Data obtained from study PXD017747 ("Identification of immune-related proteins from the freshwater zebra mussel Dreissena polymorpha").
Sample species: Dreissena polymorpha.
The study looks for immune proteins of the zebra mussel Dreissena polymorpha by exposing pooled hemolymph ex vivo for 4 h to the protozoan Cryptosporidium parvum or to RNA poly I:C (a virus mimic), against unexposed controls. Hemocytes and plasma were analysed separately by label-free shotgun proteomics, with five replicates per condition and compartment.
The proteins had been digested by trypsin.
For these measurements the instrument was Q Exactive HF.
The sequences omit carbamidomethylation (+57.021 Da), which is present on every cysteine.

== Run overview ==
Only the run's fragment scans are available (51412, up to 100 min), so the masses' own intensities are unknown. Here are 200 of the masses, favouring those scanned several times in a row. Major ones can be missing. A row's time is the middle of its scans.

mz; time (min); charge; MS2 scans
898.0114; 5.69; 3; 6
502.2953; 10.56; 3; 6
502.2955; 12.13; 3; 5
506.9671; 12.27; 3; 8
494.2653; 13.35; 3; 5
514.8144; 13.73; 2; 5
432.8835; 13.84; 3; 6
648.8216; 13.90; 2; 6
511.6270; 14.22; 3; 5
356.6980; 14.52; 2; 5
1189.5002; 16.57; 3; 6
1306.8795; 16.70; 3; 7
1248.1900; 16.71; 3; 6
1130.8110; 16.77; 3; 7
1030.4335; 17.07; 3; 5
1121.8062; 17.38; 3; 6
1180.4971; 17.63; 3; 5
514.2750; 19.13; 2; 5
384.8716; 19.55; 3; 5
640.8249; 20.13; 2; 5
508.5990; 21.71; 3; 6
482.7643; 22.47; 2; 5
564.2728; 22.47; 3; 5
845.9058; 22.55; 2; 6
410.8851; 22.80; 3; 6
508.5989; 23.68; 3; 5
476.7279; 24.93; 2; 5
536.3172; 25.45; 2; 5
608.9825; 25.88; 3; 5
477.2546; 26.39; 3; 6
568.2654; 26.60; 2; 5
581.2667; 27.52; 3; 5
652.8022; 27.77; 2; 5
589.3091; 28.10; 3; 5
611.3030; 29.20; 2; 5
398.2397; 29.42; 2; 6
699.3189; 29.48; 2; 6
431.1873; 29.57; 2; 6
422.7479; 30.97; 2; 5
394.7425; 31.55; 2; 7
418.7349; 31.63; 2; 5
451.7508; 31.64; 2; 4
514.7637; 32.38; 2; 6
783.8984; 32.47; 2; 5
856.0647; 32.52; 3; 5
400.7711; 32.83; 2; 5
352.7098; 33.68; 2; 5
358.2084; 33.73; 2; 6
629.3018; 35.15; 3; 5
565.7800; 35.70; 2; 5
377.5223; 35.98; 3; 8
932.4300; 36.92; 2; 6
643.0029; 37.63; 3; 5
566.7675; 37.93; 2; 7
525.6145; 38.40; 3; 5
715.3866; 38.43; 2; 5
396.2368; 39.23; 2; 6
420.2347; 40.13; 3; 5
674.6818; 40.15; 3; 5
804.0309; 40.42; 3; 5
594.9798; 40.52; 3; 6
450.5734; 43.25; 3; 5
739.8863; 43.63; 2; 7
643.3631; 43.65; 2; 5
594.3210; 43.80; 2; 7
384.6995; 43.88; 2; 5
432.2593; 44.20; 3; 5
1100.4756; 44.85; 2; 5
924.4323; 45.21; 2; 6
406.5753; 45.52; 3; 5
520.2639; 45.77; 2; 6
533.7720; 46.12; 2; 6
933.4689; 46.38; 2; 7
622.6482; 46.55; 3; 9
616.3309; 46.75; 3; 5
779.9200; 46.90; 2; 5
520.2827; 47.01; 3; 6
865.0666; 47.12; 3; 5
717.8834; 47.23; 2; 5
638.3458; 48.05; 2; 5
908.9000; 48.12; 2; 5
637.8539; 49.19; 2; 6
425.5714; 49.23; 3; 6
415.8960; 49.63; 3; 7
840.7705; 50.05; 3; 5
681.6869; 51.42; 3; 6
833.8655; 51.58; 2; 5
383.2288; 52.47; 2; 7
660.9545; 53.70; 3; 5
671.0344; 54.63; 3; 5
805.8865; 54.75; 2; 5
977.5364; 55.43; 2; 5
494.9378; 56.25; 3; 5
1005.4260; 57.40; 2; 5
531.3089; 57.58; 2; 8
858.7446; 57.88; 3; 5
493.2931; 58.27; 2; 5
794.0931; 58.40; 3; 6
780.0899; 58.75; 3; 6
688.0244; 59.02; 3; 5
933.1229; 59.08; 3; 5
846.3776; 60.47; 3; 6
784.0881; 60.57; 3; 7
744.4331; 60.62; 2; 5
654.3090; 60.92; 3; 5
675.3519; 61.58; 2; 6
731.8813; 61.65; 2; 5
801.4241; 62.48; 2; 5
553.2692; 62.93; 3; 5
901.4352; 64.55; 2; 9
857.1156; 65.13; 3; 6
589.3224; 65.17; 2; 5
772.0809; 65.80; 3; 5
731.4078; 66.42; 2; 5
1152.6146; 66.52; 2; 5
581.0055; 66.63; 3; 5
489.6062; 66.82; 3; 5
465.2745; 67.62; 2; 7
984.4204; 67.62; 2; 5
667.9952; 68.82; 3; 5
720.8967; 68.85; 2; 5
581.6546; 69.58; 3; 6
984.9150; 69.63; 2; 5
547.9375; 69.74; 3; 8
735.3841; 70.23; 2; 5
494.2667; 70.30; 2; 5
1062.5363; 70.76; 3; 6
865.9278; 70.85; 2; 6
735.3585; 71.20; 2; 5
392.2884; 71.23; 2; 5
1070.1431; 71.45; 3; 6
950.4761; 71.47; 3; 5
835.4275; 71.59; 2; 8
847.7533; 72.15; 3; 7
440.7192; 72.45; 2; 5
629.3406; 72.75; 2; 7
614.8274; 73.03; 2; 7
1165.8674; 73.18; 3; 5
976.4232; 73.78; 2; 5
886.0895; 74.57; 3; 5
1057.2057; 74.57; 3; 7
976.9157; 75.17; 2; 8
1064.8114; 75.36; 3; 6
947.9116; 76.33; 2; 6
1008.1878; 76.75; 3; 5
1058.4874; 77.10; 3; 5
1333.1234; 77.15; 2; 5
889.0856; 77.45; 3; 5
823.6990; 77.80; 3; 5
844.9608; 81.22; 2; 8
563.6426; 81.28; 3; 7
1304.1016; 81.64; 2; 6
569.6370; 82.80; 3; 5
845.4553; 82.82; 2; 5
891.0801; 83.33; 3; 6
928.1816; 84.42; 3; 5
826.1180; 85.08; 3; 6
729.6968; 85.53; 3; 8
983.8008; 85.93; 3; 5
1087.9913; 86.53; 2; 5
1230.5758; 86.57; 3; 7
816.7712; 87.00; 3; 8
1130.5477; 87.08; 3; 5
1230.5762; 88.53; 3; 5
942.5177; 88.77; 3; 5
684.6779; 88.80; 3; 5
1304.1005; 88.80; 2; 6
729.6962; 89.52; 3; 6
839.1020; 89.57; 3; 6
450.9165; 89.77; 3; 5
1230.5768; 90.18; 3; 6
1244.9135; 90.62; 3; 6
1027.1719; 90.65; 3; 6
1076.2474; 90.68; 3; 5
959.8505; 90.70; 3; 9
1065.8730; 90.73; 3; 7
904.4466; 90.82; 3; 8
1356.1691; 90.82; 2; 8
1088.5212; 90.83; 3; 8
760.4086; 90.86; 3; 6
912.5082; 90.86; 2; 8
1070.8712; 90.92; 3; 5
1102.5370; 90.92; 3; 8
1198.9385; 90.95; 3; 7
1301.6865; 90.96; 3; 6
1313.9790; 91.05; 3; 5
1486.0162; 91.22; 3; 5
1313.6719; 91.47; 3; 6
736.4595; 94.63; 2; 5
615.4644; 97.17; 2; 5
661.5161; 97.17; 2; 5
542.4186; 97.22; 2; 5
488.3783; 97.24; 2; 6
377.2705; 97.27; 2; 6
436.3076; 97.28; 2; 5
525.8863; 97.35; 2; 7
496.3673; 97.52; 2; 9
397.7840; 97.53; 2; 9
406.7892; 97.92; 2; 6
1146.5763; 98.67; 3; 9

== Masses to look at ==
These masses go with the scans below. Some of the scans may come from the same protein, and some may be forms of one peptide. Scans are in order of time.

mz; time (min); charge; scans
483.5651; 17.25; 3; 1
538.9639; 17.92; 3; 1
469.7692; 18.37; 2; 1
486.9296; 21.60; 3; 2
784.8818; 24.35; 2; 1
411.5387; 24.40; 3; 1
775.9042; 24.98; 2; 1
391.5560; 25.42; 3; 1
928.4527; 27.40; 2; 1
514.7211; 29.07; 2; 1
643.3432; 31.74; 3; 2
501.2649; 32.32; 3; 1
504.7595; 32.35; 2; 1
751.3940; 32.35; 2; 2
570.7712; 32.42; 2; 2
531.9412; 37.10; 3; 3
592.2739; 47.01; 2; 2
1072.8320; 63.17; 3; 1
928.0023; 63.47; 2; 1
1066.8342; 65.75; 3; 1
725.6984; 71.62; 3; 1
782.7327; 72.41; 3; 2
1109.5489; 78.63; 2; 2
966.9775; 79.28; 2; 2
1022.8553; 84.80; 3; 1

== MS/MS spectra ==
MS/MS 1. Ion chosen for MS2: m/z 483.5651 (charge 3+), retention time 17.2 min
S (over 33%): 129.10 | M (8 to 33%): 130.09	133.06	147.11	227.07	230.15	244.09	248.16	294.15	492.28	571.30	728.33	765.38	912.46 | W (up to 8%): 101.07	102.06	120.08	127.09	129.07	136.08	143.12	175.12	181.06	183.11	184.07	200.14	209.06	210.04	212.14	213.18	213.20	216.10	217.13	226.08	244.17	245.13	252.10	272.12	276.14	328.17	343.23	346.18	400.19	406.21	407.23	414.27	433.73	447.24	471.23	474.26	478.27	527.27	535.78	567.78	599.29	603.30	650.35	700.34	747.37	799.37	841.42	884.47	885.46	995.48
Fragment assignments: 147.11 y1, 294.15 y2, 407.23 y3, 478.27 y4, 567.78 y9(2+), 603.30 y10(2+), 244.09 b2, 599.29 b5, 129.10 y1-18, 130.09 y1-17, 230.15 y2-64, 276.14 y2-18, 343.23 y3-64, 414.27 y4-64, 535.78 y9-64(2+), 571.30 y10-64(2+), 226.08 b2-18, 227.07 b2-17, 216.10 a2, 101.07 imm. Q, 102.06 imm. E
Putative peptide: DQAQRDQEALM[+15.9949]K [secure, 99%]
Protein: FERM domain-containing protein (DPMN_055454, A0A9D4CQT9)

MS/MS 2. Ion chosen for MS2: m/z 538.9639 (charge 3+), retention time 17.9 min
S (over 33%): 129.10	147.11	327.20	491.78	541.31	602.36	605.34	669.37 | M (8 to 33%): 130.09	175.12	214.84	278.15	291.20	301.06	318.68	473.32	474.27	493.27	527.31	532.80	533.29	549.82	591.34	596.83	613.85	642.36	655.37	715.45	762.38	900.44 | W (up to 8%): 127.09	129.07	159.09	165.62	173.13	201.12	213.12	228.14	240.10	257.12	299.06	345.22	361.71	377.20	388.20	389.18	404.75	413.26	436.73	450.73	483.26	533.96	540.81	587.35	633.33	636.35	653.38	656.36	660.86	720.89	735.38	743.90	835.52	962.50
Fragment assignments: 147.11 y1, 278.15 y2, 633.33 y5, 762.38 y6, 962.50 y8, 653.38 b5, 327.20 b5(2+), 491.78 b8(2+), 541.31 b9(2+), 605.34 b10(2+), 669.37 b11(2+), 129.10 y1-18, 130.09 y1-17, 388.20 y3-18, 389.18 y3-17, 720.89 y12-18(2+), 636.35 b5-17, 318.68 b5-17(2+), 361.71 b6-18(2+), 483.26 b8-17(2+), 532.80 b9-17(2+), 596.83 b10-17(2+), 660.86 b11-17(2+), 533.29 p-17(3+), 173.13 internal SI-28, 201.12 internal SI, 228.14 internal VQ, 257.12 internal QQ
Putative peptide: RRKPDSIEVQQMK [secure, 99%]
Protein: FERM domain-containing protein (DPMN_055454, A0A9D4CQT9)

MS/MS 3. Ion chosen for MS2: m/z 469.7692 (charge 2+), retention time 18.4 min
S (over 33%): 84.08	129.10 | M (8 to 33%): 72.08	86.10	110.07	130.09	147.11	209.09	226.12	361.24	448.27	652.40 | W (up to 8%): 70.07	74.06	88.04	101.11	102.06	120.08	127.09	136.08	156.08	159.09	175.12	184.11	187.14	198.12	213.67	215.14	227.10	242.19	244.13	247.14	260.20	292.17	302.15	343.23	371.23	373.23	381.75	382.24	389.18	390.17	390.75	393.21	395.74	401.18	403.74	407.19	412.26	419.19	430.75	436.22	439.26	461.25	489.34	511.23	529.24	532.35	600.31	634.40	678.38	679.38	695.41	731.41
Fragment assignments: 147.11 y1, 260.20 y2, 361.24 y3, 532.35 y4, 695.41 y5, 412.26 y6(2+), 244.13 b2, 407.19 b3, 129.10 y1-18, 130.09 y1-17, 242.19 y2-18, 343.23 y3-18, 678.38 y5-17, 403.74 y6-17(2+), 226.12 b2-18, 227.10 b2-17, 389.18 b3-18, 390.17 b3-17, 88.04 a1, 461.25 p-17(2+), 436.22 internal YK[+43.0058]T, 74.06 imm. T, 84.08 imm. K-17, 86.10 imm. L/I, 101.11 imm. K, 136.08 imm. Y
Putative peptide: DKYK[+43.0058]TLK [probable, 90%]
Protein: FERM domain-containing protein (DPMN_055454, A0A9D4CQT9)

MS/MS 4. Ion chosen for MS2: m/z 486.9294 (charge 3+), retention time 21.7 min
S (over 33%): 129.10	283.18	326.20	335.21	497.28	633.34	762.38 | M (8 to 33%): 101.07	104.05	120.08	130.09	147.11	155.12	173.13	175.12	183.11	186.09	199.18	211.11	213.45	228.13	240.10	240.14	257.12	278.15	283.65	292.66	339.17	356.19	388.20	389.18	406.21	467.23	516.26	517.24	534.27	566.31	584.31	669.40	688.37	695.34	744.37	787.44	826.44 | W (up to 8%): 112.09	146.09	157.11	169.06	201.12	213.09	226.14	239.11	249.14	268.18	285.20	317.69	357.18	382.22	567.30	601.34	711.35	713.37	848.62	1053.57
Compared with scan 2, the neutral mass is about 156.10 Da lighter. The peaks in common include scan 2's y1, y2, y5 and y6. Shifted by that mass, divided by the ion's charge: that scan's b5 to 497.28 (b4 here), b5(2+) to 249.14 (b4(2+) here).
Fragment assignments: 147.11 y1, 278.15 y2, 406.21 y3, 534.27 y4, 633.34 y5, 762.38 y6, 285.20 b2, 497.28 b4, 249.14 b4(2+), 584.31 b5, 292.66 b5(2+), 826.44 b7, 1053.57 b9, 129.10 y1-18, 130.09 y1-17, 388.20 y3-18, 389.18 y3-17, 516.26 y4-18, 517.24 y4-17, 744.37 y6-18, 268.18 b2-17, 240.14 b4-18(2+), 566.31 b5-18, 283.65 b5-18(2+), 339.17 internal EVQ-18, 356.19 internal VQQ, 357.18 internal EVQ, 101.07 imm. Q, 104.05 imm. M, 112.09 imm. R-17
Putative peptide: RKPDSIEVQQMK [secure, 99%]
Protein: FERM domain-containing protein (DPMN_055454, A0A9D4CQT9)

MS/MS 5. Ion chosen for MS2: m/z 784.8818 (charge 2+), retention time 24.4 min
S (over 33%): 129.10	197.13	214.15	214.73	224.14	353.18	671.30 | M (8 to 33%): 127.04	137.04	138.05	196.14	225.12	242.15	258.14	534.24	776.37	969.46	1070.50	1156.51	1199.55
Fragment assignments: 534.24 y4, 671.30 y5, 969.46 y8, 1070.50 y9, 1199.55 y10, 242.15 b2, 129.10 y1-18, 258.14 y2-18, 224.14 b2-18, 225.12 b2-17, 353.18 b3-17, 214.15 a2, 776.37 p-17(2+)
Putative peptide: QLQETANLHEEEK [secure, 99%]
Protein: FERM domain-containing protein (DPMN_055454, A0A9D4CQT9)

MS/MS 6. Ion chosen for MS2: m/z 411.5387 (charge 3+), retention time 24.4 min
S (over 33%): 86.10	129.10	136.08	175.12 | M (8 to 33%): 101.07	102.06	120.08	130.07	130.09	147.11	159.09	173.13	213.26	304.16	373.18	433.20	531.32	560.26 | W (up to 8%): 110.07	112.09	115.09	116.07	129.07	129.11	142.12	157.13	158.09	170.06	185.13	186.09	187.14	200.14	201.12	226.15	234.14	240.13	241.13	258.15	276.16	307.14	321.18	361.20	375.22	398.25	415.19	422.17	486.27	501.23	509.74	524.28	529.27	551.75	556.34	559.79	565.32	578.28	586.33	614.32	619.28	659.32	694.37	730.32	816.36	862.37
Fragment assignments: 175.12 y1, 304.16 y2, 433.20 y3, 619.28 y4, 862.37 y6, 509.74 y7(2+), 560.26 y8(2+), 486.27 b4, 614.32 b5, 158.09 y1-17, 415.19 y3-18, 730.32 y5-17, 551.75 y8-17(2+), 187.14 a2, 586.33 a5, 373.18 internal TRD, 86.10 imm. L/I, 101.07 imm. Q, 102.06 imm. E, 112.09 imm. R-17, 129.11 imm. R, 159.09 imm. W
Putative peptide: LTRDQWEER [secure, 99%]
Protein: FERM domain-containing protein (DPMN_055454, A0A9D4CQT9)

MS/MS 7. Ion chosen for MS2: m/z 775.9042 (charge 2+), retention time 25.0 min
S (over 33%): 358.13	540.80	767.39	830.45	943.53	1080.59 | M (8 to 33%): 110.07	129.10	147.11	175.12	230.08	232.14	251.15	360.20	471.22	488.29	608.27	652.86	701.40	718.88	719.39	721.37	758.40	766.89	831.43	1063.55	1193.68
Fragment assignments: 175.12 y1, 232.14 y2, 360.20 y3, 488.29 y4, 701.40 y6, 830.45 y7, 943.53 y8, 1080.59 y9, 540.80 y9(2+), 1193.68 y10, 718.88 y12(2+), 230.08 b2, 358.13 b3, 471.22 b4, 608.27 b5, 721.37 b6, 1063.55 y9-17, 652.86 y11-17(2+), 766.89 p-18(2+), 767.39 p-17(2+), 251.15 internal LH, 110.07 imm. H, 719.39 y12(2+) isotope
Putative peptide: NDQLHLENVKQGR [secure, 99%]
Protein: FERM domain-containing protein (DPMN_055454, A0A9D4CQT9)

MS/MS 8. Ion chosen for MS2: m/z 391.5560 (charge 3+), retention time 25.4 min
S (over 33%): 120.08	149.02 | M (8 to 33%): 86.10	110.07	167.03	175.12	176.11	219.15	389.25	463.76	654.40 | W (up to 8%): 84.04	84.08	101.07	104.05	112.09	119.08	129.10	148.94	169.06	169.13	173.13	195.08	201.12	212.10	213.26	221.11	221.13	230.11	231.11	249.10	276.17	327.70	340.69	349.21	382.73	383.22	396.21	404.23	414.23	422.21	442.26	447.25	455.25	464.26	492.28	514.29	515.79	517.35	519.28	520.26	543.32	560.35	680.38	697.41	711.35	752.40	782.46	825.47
Fragment assignments: 175.12 y1, 276.17 y2, 389.25 y3, 560.35 y4, 697.41 y5, 349.21 y5(2+), 825.47 y6, 463.76 y7(2+), 543.32 y4-17, 680.38 y5-17, 340.69 y5-17(2+), 404.23 y6-18(2+), 455.25 y7-17(2+), 219.15 a2, 84.04 imm. Q-17, 86.10 imm. L/I, 101.07 imm. Q, 110.07 imm. H, 112.09 imm. R-17, 120.08 imm. F
Putative peptide: VFTQHK[+43.0058]LTR [favoured, 80%]; or [+43.0058]-VFTQHKLTR [outside chance, 5%]
Same sequence; the site is what is uncertain.
Protein: FERM domain-containing protein (DPMN_055454, A0A9D4CQT9)

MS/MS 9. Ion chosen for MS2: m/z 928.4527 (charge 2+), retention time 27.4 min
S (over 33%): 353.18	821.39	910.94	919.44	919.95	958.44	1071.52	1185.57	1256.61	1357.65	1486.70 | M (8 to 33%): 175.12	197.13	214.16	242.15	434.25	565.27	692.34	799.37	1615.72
Relative to scan 5, this peptide measures about 287.14 Da heavier. Recurring here: scan 5's b2. Moved by the same mass: that scan's y4 to 821.39 (y6 here), y5 to 958.44 (y7 here), y8 to 1256.61 (y10 here), y9 to 1357.65 (y11 here), y10 to 1486.70 (y12 here).
Fragment assignments: 175.12 y1, 434.25 y3, 692.34 y5, 821.39 y6, 958.44 y7, 1071.52 y8, 1185.57 y9, 1256.61 y10, 1357.65 y11, 1486.70 y12, 242.15 b2, 799.37 y13-17(2+), 353.18 b3-17, 214.16 a2, 919.44 p-18(2+), 919.95 p-18(2+) isotope
Putative peptide: QLQETANLHEEEKMR [secure, 99%]
Protein: FERM domain-containing protein (DPMN_055454, A0A9D4CQT9)

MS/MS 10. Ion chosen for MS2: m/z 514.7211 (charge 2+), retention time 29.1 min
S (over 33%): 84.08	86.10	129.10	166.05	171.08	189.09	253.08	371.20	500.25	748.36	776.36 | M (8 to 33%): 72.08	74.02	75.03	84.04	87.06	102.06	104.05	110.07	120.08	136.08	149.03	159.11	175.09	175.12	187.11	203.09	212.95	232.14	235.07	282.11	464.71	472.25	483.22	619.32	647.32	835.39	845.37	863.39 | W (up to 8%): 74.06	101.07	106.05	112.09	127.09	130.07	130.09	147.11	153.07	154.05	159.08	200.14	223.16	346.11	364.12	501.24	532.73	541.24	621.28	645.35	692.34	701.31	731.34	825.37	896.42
Fragment assignments: 166.05 y1, 253.08 y2, 371.20 b3, 500.25 b4, 647.32 b5, 776.36 b6, 863.39 b7, 189.09 y2-64, 235.07 y2-18, 364.12 y3-18, 483.22 b4-17, 845.37 b7-18, 472.25 a4, 619.32 a5, 748.36 a6, 72.08 imm. V, 84.04 imm. E-18, 102.06 imm. E, 104.05 imm. M, 112.09 imm. R-17, 120.08 imm. F
Putative peptide: RVDEFESM[+15.9949] [secure, 99%]
Protein: FERM domain-containing protein (DPMN_055454, A0A9D4CQT9)

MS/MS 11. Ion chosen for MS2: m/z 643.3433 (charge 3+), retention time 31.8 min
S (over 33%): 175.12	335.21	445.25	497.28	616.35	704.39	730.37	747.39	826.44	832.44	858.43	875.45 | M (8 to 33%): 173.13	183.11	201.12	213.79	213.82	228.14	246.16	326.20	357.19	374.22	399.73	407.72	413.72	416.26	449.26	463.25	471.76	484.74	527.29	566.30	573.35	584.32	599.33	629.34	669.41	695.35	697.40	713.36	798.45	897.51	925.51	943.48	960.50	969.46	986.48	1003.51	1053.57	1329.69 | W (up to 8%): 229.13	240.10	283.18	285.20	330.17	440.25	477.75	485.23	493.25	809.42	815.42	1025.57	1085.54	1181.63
Relative to scan 4, the neutral mass is about 469.24 Da heavier. Shared peaks include scan 4's b2, b4, b5, b7 and b9. Shifted by that mass, divided by the ion's charge: that scan's b5(2+) to 527.29 (b9(2+) here), y1 to 616.35 (y5 here), y2 to 747.39 (y6 here), y3 to 875.45 (y7 here), y4 to 1003.51 (y8 here).
Fragment assignments: 175.12 y1, 246.16 y2, 374.22 y3, 445.25 y4, 616.35 y5, 747.39 y6, 875.45 y7, 1003.51 y8, 285.20 b2, 497.28 b4, 584.32 b5, 697.40 b6, 826.44 b7, 413.72 b7(2+), 925.51 b8, 463.25 b8(2+), 1053.57 b9, 527.29 b9(2+), 1181.63 b10, 229.13 y2-17, 357.19 y3-17, 599.33 y5-17, 730.37 y6-17, 858.43 y7-17, 986.48 y8-17, 1085.54 y9-17, 566.30 b5-18, 809.42 b7-17, 798.45 a7, 1025.57 a9, 173.13 internal SI-28, 183.11 internal SI-18, 201.12 internal SI, 228.14 internal VQ, 330.17 internal SIE, 485.23 internal EVQQ
Putative peptide: RKPDSIEVQQMK[+43.0058]AQAR [probable, 90%]
Protein: FERM domain-containing protein (DPMN_055454, A0A9D4CQT9)

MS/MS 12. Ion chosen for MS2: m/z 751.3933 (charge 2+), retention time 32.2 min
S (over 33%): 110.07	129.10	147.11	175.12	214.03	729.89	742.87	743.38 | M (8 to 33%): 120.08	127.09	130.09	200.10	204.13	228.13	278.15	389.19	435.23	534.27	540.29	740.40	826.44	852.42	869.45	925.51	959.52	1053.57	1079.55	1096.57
Against scan 4, the neutral mass is about 43.01 Da heavier. Shared peaks include scan 4's y1, y2 and y4. Shifted by that mass: that scan's b4 to 540.29, b7 to 869.45, b9 to 1096.57.
Fragment assignments: 147.11 y1, 278.15 y2, 534.27 y4, 540.29 b4, 740.40 b6, 869.45 b7, 435.23 b7(2+), 1096.57 b9, 129.10 y1-18, 130.09 y1-17, 389.19 y3-17, 852.42 b7-17, 1079.55 b9-17
Putative peptide: RK[+43.0058]PDSIEVQQMK [favoured, 80%]; or [+43.0058]-RKPDSIEVQQMK [outside chance, 5%]
Same sequence; the site is what is uncertain.
Protein: FERM domain-containing protein (DPMN_055454, A0A9D4CQT9)

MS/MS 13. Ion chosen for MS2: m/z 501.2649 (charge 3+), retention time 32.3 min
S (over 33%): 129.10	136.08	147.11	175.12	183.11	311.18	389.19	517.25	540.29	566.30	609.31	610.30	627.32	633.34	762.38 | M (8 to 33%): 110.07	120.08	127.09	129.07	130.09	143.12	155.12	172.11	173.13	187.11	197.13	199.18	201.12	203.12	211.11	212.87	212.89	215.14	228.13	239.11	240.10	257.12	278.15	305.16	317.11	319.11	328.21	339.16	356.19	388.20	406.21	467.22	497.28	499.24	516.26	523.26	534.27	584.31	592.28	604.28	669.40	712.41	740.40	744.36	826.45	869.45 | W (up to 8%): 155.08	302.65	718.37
Relative to scan 4, this peptide measures about 43.01 Da heavier. Shared peaks include scan 4's y1, y2, y3, y4, y5 and y6. Moved by the same mass: scan 4's b2 to 328.21, b4 to 540.29, b5 to 627.32, b7 to 869.45.
Fragment assignments: 147.11 y1, 278.15 y2, 406.21 y3, 534.27 y4, 633.34 y5, 762.38 y6, 328.21 b2, 540.29 b4, 627.32 b5, 740.40 b6, 869.45 b7, 129.10 y1-18, 130.09 y1-17, 388.20 y3-18, 389.19 y3-17, 516.26 y4-18, 517.25 y4-17, 744.36 y6-18, 311.18 b2-17, 523.26 b4-17, 609.31 b5-18, 610.30 b5-17, 305.16 b5-18(2+), 712.41 a6, 173.13 internal SI-28, 183.11 internal SI-18, 201.12 internal SI, 228.13 internal VQ, 257.12 internal QQ, 356.19 internal VQQ
Putative peptide: RK[+43.0058]PDSIEVQQMK [favoured, 80%]; or [+43.0058]-RKPDSIEVQQMK [outside chance, 5%]
Same sequence; the site is what is uncertain.
Protein: FERM domain-containing protein (DPMN_055454, A0A9D4CQT9)

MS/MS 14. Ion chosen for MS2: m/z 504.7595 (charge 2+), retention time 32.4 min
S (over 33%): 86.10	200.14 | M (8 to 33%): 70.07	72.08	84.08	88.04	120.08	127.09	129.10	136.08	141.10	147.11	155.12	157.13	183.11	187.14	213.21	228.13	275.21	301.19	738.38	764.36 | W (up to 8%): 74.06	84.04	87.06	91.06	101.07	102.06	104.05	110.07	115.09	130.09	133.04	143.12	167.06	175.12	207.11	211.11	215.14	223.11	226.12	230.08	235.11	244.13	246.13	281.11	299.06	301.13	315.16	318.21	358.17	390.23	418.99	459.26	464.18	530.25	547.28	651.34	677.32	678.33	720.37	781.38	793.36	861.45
Fragment assignments: 147.11 y1, 318.21 y2, 547.28 y4, 781.38 y6, 228.13 b2, 315.16 b3, 129.10 y1-18, 130.09 y1-17, 301.19 y2-17, 530.25 y4-17, 677.32 y5-17, 764.36 y6-17, 211.11 b2-17, 87.06 a1, 200.14 a2, 207.11 internal SF-28, 230.08 internal ND, 235.11 internal SF, 464.18 internal SFND, 84.08 imm. K-17, 86.10 imm. L/I, 88.04 imm. D, 120.08 imm. F
Putative peptide: NISFNDK[+43.0058]K [probable, 85%]
Protein: FERM domain-containing protein (DPMN_055454, A0A9D4CQT9)

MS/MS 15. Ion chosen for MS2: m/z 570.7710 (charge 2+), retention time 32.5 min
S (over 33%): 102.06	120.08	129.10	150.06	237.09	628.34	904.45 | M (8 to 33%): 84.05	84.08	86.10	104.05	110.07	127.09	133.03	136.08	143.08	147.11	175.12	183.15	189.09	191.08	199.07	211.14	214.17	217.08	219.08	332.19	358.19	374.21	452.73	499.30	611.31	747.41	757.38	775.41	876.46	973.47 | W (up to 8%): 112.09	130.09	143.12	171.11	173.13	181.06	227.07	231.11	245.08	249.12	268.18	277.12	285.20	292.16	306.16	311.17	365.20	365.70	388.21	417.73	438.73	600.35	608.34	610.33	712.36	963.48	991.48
Fragment assignments: 150.06 y1, 237.09 y2, 285.20 b2, 499.30 b4, 628.34 b5, 775.41 b6, 388.21 b6(2+), 904.45 b7, 452.73 b7(2+), 991.48 b8, 219.08 y2-18, 268.18 b2-17, 610.33 b5-18, 611.31 b5-17, 306.16 b5-17(2+), 973.47 b8-18, 600.35 a5, 747.41 a6, 876.46 a7, 189.09 internal ES-28, 199.07 internal ES-18, 217.08 internal ES, 227.07 internal DE-18, 245.08 internal DE, 249.12 internal EF-28, 277.12 internal EF, 84.05 imm. E-18, 84.08 imm. K-17, 102.06 imm. E, 104.05 imm. M, 112.09 imm. R-17, 120.08 imm. F
Putative peptide: KRVDEFESM [secure, 99%]
Protein: FERM domain-containing protein (DPMN_055454, A0A9D4CQT9)

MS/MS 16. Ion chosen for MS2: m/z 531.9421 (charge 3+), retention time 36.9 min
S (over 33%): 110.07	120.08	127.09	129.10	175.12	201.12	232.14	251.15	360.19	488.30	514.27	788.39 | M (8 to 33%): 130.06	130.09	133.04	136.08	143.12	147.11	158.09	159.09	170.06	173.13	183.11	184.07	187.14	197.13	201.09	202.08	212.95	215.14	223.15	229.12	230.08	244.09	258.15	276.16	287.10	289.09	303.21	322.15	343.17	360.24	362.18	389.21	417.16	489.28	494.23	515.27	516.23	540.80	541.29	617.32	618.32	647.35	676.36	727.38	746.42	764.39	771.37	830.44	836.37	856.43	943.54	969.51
Fragment assignments: no assignments
Putative peptide: unidentified

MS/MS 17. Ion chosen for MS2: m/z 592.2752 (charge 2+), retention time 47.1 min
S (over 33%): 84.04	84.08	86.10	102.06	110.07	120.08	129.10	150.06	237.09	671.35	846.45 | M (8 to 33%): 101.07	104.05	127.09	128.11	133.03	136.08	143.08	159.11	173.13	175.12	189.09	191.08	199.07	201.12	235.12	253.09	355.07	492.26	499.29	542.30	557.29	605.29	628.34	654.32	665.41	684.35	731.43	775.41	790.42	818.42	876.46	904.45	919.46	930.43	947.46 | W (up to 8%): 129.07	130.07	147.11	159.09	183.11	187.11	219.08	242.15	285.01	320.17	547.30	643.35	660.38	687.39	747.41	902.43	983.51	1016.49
Against scan 15, the neutral mass is about 43.01 Da heavier. The peaks in common include that scan's y1 and y2. Moved by the same mass: scan 15's b4 to 542.30, b5 to 671.35, b6 to 818.42, b7 to 947.46.
Fragment assignments: 150.06 y1, 237.09 y2, 542.30 b4, 671.35 b5, 818.42 b6, 947.46 b7, 219.08 y2-18, 654.32 b5-17, 930.43 b7-17, 790.42 a6, 919.46 a7, 84.04 imm. E-18, 102.06 imm. E, 104.05 imm. M, 120.08 imm. F
Putative peptide: K[+43.0058]RVDEFESM [probable, 85%]
Protein: FERM domain-containing protein (DPMN_055454, A0A9D4CQT9)

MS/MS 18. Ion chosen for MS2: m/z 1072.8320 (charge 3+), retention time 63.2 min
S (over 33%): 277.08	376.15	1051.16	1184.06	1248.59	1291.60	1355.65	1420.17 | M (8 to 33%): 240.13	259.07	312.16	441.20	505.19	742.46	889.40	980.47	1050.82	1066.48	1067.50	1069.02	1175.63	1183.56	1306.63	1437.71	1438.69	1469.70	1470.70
Fragment assignments: 742.46 y7, 1175.63 y11, 1437.71 y13, 1069.02 y19(2+), 1183.56 y21(2+), 1291.60 y23(2+), 1355.65 y24(2+), 1420.17 y25(2+), 1469.70 y26(2+), 277.08 b2, 376.15 b3, 505.19 b4, 889.40 b15(2+), 259.07 b2-18, 312.16 b3-64, 441.20 b4-64, 1066.48 p-17(3+), 1184.06 y21(2+) isotope
Putative peptide: M[+15.9949]EVEKSETQLAERDDMMSSMQAQLALAR as its M+2 isotope [probable, 90%]
Protein: FERM domain-containing protein (DPMN_055454, A0A9D4CQT9)

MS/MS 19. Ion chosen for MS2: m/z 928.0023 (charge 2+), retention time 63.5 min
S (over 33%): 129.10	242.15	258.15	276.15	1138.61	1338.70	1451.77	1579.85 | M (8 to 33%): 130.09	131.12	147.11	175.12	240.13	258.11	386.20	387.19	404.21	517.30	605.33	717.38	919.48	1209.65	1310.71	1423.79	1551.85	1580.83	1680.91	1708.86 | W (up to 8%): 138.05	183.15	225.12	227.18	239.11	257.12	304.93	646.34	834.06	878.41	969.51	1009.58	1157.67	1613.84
Fragment assignments: 147.11 y1, 276.15 y2, 404.21 y3, 517.30 y4, 646.34 y5, 717.38 y6, 1613.84 y13, 242.15 b2, 1009.58 b8, 1138.61 b9, 1209.65 b10, 605.33 b10(2+), 1338.70 b11, 1451.77 b12, 1579.85 b13, 1708.86 b14, 129.10 y1-18, 130.09 y1-17, 258.15 y2-18, 386.20 y3-18, 387.19 y3-17, 225.12 b2-17, 1310.71 a11, 1423.79 a12, 1551.85 a13, 919.48 p-17(2+), 257.12 internal QQ
Putative peptide: LQQQLRELEAELQEK [secure, 99%]
Protein: FERM domain-containing protein (DPMN_055454, A0A9D4CQT9)

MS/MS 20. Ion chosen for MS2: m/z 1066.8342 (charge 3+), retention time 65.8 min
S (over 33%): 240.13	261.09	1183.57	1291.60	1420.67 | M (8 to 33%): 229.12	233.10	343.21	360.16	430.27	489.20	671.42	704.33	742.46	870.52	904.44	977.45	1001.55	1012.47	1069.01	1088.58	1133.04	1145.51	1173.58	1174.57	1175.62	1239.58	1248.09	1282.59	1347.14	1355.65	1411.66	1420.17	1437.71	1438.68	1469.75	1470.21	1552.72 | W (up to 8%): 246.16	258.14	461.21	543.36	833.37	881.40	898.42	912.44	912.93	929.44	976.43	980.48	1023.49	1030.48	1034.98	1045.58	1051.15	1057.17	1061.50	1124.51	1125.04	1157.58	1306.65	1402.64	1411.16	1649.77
Fragment assignments: 246.16 y2, 430.27 y4, 543.36 y5, 671.42 y6, 742.46 y7, 870.52 y8, 1001.55 y9, 1088.58 y10, 1175.62 y11, 1306.65 y12, 1437.71 y13, 1552.72 y14, 912.44 y16(2+), 1012.47 y18(2+), 1069.01 y19(2+), 1133.04 y20(2+), 1183.57 y21(2+), 1248.09 y22(2+), 1291.60 y23(2+), 1355.65 y24(2+), 1420.17 y25(2+), 261.09 b2, 360.16 b3, 489.20 b4, 704.33 b6, 833.37 b7, 881.40 b15(2+), 1420.67 y13-17, 1124.51 y20-17(2+), 1174.57 y21-18(2+), 1239.58 y22-17(2+), 1282.59 y23-18(2+), 1347.14 y24-17(2+), 1411.16 y25-18(2+), 1411.66 y25-17(2+), 233.10 a2, 461.21 a4, 229.12 internal EV, 240.13 internal EK-18, 258.14 internal EK
Putative peptide: MEVEKSETQLAERDDMMSSMQAQLALAR [secure, 99%]
Protein: FERM domain-containing protein (DPMN_055454, A0A9D4CQT9)

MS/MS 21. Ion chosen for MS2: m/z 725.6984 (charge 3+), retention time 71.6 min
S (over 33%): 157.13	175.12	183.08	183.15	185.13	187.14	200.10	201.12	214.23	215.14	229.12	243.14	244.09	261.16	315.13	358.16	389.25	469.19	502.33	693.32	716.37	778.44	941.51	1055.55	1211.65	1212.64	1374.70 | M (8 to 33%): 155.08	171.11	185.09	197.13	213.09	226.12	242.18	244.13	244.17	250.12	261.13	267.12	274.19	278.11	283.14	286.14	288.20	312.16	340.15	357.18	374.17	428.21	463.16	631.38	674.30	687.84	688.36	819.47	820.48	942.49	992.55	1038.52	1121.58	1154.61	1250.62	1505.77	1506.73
Fragment assignments: 261.16 y2, 389.25 y3, 502.33 y4, 631.38 y5, 778.44 y6, 941.51 y7, 1055.55 y8, 1154.61 y9, 1211.65 y10, 1374.70 y11, 687.84 y11(2+), 1505.77 y12, 185.13 b2, 428.21 b4, 244.13 y2-17, 1038.52 y8-17, 157.13 a2, 315.13 internal AQD, 340.15 internal DLE-18, 357.18 internal QDL, 358.16 internal DLE, 374.17 internal LEM
Putative peptide: IAQDLEMYGVNYFEIKNK [secure, 99%]
Protein: FERM domain-containing protein (DPMN_055454, A0A9D4CQT9)

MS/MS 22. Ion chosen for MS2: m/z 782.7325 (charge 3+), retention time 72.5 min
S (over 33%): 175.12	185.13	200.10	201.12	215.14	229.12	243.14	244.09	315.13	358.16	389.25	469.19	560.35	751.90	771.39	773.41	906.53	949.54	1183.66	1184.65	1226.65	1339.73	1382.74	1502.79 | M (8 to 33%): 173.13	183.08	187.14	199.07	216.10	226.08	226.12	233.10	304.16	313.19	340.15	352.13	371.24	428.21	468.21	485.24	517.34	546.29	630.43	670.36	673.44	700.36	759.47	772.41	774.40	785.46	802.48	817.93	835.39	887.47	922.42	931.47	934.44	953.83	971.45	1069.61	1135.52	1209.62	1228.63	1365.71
Fragment assignments: no assignments
Putative peptide: none found

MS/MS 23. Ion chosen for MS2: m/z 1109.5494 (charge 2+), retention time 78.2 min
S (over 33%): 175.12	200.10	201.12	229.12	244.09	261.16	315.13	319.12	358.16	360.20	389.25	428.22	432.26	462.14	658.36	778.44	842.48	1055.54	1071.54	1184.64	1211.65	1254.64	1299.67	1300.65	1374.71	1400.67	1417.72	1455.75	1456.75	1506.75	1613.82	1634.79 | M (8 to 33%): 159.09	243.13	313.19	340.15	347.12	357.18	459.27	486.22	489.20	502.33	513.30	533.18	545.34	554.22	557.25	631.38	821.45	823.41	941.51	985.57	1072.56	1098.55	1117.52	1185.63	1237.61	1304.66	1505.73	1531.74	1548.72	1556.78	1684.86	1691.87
Fragment assignments: no assignments
Putative peptide: none found

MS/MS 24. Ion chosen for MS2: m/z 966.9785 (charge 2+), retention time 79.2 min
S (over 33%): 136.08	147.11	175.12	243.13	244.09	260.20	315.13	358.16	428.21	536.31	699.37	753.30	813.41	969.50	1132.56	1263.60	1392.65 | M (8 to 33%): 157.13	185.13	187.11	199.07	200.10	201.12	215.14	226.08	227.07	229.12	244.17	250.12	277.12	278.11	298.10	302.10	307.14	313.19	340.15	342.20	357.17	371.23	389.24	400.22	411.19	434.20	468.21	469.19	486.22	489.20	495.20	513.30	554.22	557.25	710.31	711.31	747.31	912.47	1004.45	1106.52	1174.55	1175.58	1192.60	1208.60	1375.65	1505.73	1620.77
Against scan 21, the neutral mass is about 242.13 Da lighter. Recurring here: that scan's b2 and b4. Moved by the same mass: scan 21's y4 to 260.20 (y2 here), y5 to 389.24 (y3 here), y6 to 536.31 (y4 here), y7 to 699.37 (y5 here), y8 to 813.41 (y6 here).
Fragment assignments: 147.11 y1, 260.20 y2, 389.24 y3, 536.31 y4, 699.37 y5, 813.41 y6, 912.47 y7, 969.50 y8, 1132.56 y9, 1263.60 y10, 1392.65 y11, 1505.73 y12, 1620.77 y13, 185.13 b2, 313.19 b3, 428.21 b4, 371.23 y3-18, 411.19 b4-17, 1004.45 b9-17, 157.13 a2, 400.22 a4, 200.10 internal AQ, 201.12 internal DL-28, 215.14 internal LE-28, 229.12 internal DL, 243.13 internal LE, 244.09 internal QD, 250.12 internal NY-28, 277.12 internal FE, 278.11 internal NY, 315.13 internal AQD, 357.17 internal QDL, 434.20 internal YGVN, 486.22 internal QDLE, 489.20 internal DLEM, 554.22 internal NYFE, 136.08 imm. Y
Putative peptide: IAQDLEMYGVNYFEIK [secure, 99%]
Protein: FERM domain-containing protein (DPMN_055454, A0A9D4CQT9)

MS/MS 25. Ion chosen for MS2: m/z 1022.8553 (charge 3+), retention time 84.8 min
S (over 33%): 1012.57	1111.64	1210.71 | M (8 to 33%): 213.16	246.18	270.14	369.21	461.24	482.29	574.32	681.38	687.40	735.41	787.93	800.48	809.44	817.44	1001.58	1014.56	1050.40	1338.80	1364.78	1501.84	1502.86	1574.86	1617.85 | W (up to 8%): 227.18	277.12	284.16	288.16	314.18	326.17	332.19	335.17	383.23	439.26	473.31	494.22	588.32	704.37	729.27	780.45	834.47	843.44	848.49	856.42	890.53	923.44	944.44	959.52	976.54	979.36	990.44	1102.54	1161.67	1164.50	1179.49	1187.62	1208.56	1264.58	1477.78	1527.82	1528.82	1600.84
Fragment assignments: no assignments
Putative peptide: none found

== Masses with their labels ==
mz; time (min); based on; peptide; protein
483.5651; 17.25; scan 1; DQAQRDQEALM[+15.9949]K; FERM domain-containing protein (A0A9D4CQT9)
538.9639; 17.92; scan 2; RRKPDSIEVQQMK; FERM domain-containing protein (A0A9D4CQT9)
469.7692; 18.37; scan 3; DKYK[+43.0058]TLK; FERM domain-containing protein (A0A9D4CQT9)
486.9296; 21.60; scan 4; RKPDSIEVQQMK; FERM domain-containing protein (A0A9D4CQT9)
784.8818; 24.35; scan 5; QLQETANLHEEEK; FERM domain-containing protein (A0A9D4CQT9)
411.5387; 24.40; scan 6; LTRDQWEER; FERM domain-containing protein (A0A9D4CQT9)
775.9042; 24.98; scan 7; NDQLHLENVKQGR; FERM domain-containing protein (A0A9D4CQT9)
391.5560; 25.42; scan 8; VFTQHK[+43.0058]LTR (site uncertain); FERM domain-containing protein (A0A9D4CQT9)
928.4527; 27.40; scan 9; QLQETANLHEEEKMR; FERM domain-containing protein (A0A9D4CQT9)
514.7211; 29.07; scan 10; RVDEFESM[+15.9949]; FERM domain-containing protein (A0A9D4CQT9)
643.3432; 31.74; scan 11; RKPDSIEVQQMK[+43.0058]AQAR; FERM domain-containing protein (A0A9D4CQT9)
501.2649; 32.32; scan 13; RK[+43.0058]PDSIEVQQMK (site uncertain); FERM domain-containing protein (A0A9D4CQT9)
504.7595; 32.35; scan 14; NISFNDK[+43.0058]K; FERM domain-containing protein (A0A9D4CQT9)
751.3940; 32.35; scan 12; RK[+43.0058]PDSIEVQQMK (site uncertain); FERM domain-containing protein (A0A9D4CQT9)
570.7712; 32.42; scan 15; KRVDEFESM; FERM domain-containing protein (A0A9D4CQT9)
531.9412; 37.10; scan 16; unassigned; -
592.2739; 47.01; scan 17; K[+43.0058]RVDEFESM; FERM domain-containing protein (A0A9D4CQT9)
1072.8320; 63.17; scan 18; M[+15.9949]EVEKSETQLAERDDMMSSMQAQLALAR as its M+2 isotope; FERM domain-containing protein (A0A9D4CQT9)
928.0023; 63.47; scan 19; LQQQLRELEAELQEK; FERM domain-containing protein (A0A9D4CQT9)
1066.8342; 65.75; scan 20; MEVEKSETQLAERDDMMSSMQAQLALAR; FERM domain-containing protein (A0A9D4CQT9)
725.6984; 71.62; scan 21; IAQDLEMYGVNYFEIKNK; FERM domain-containing protein (A0A9D4CQT9)
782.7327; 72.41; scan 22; unassigned; -
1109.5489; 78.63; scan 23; unassigned; -
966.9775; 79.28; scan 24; IAQDLEMYGVNYFEIK; FERM domain-containing protein (A0A9D4CQT9)
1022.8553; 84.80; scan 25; unassigned; -

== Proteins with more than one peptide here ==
- Scans 1, 2, 3, 4, 5, 6, 7, 8, 9, 10, 11, 12, 13, 14, 15, 17, 18, 19, 20, 21 and 24: 17 peptides of FERM domain-containing protein (DPMN_055454, A0A9D4CQT9). These scans cover residues 157-171, 194-211, 247-254, 294-310, 395-409, 419-458, 507-521, 530-549 and 558-566 of its 566 residues.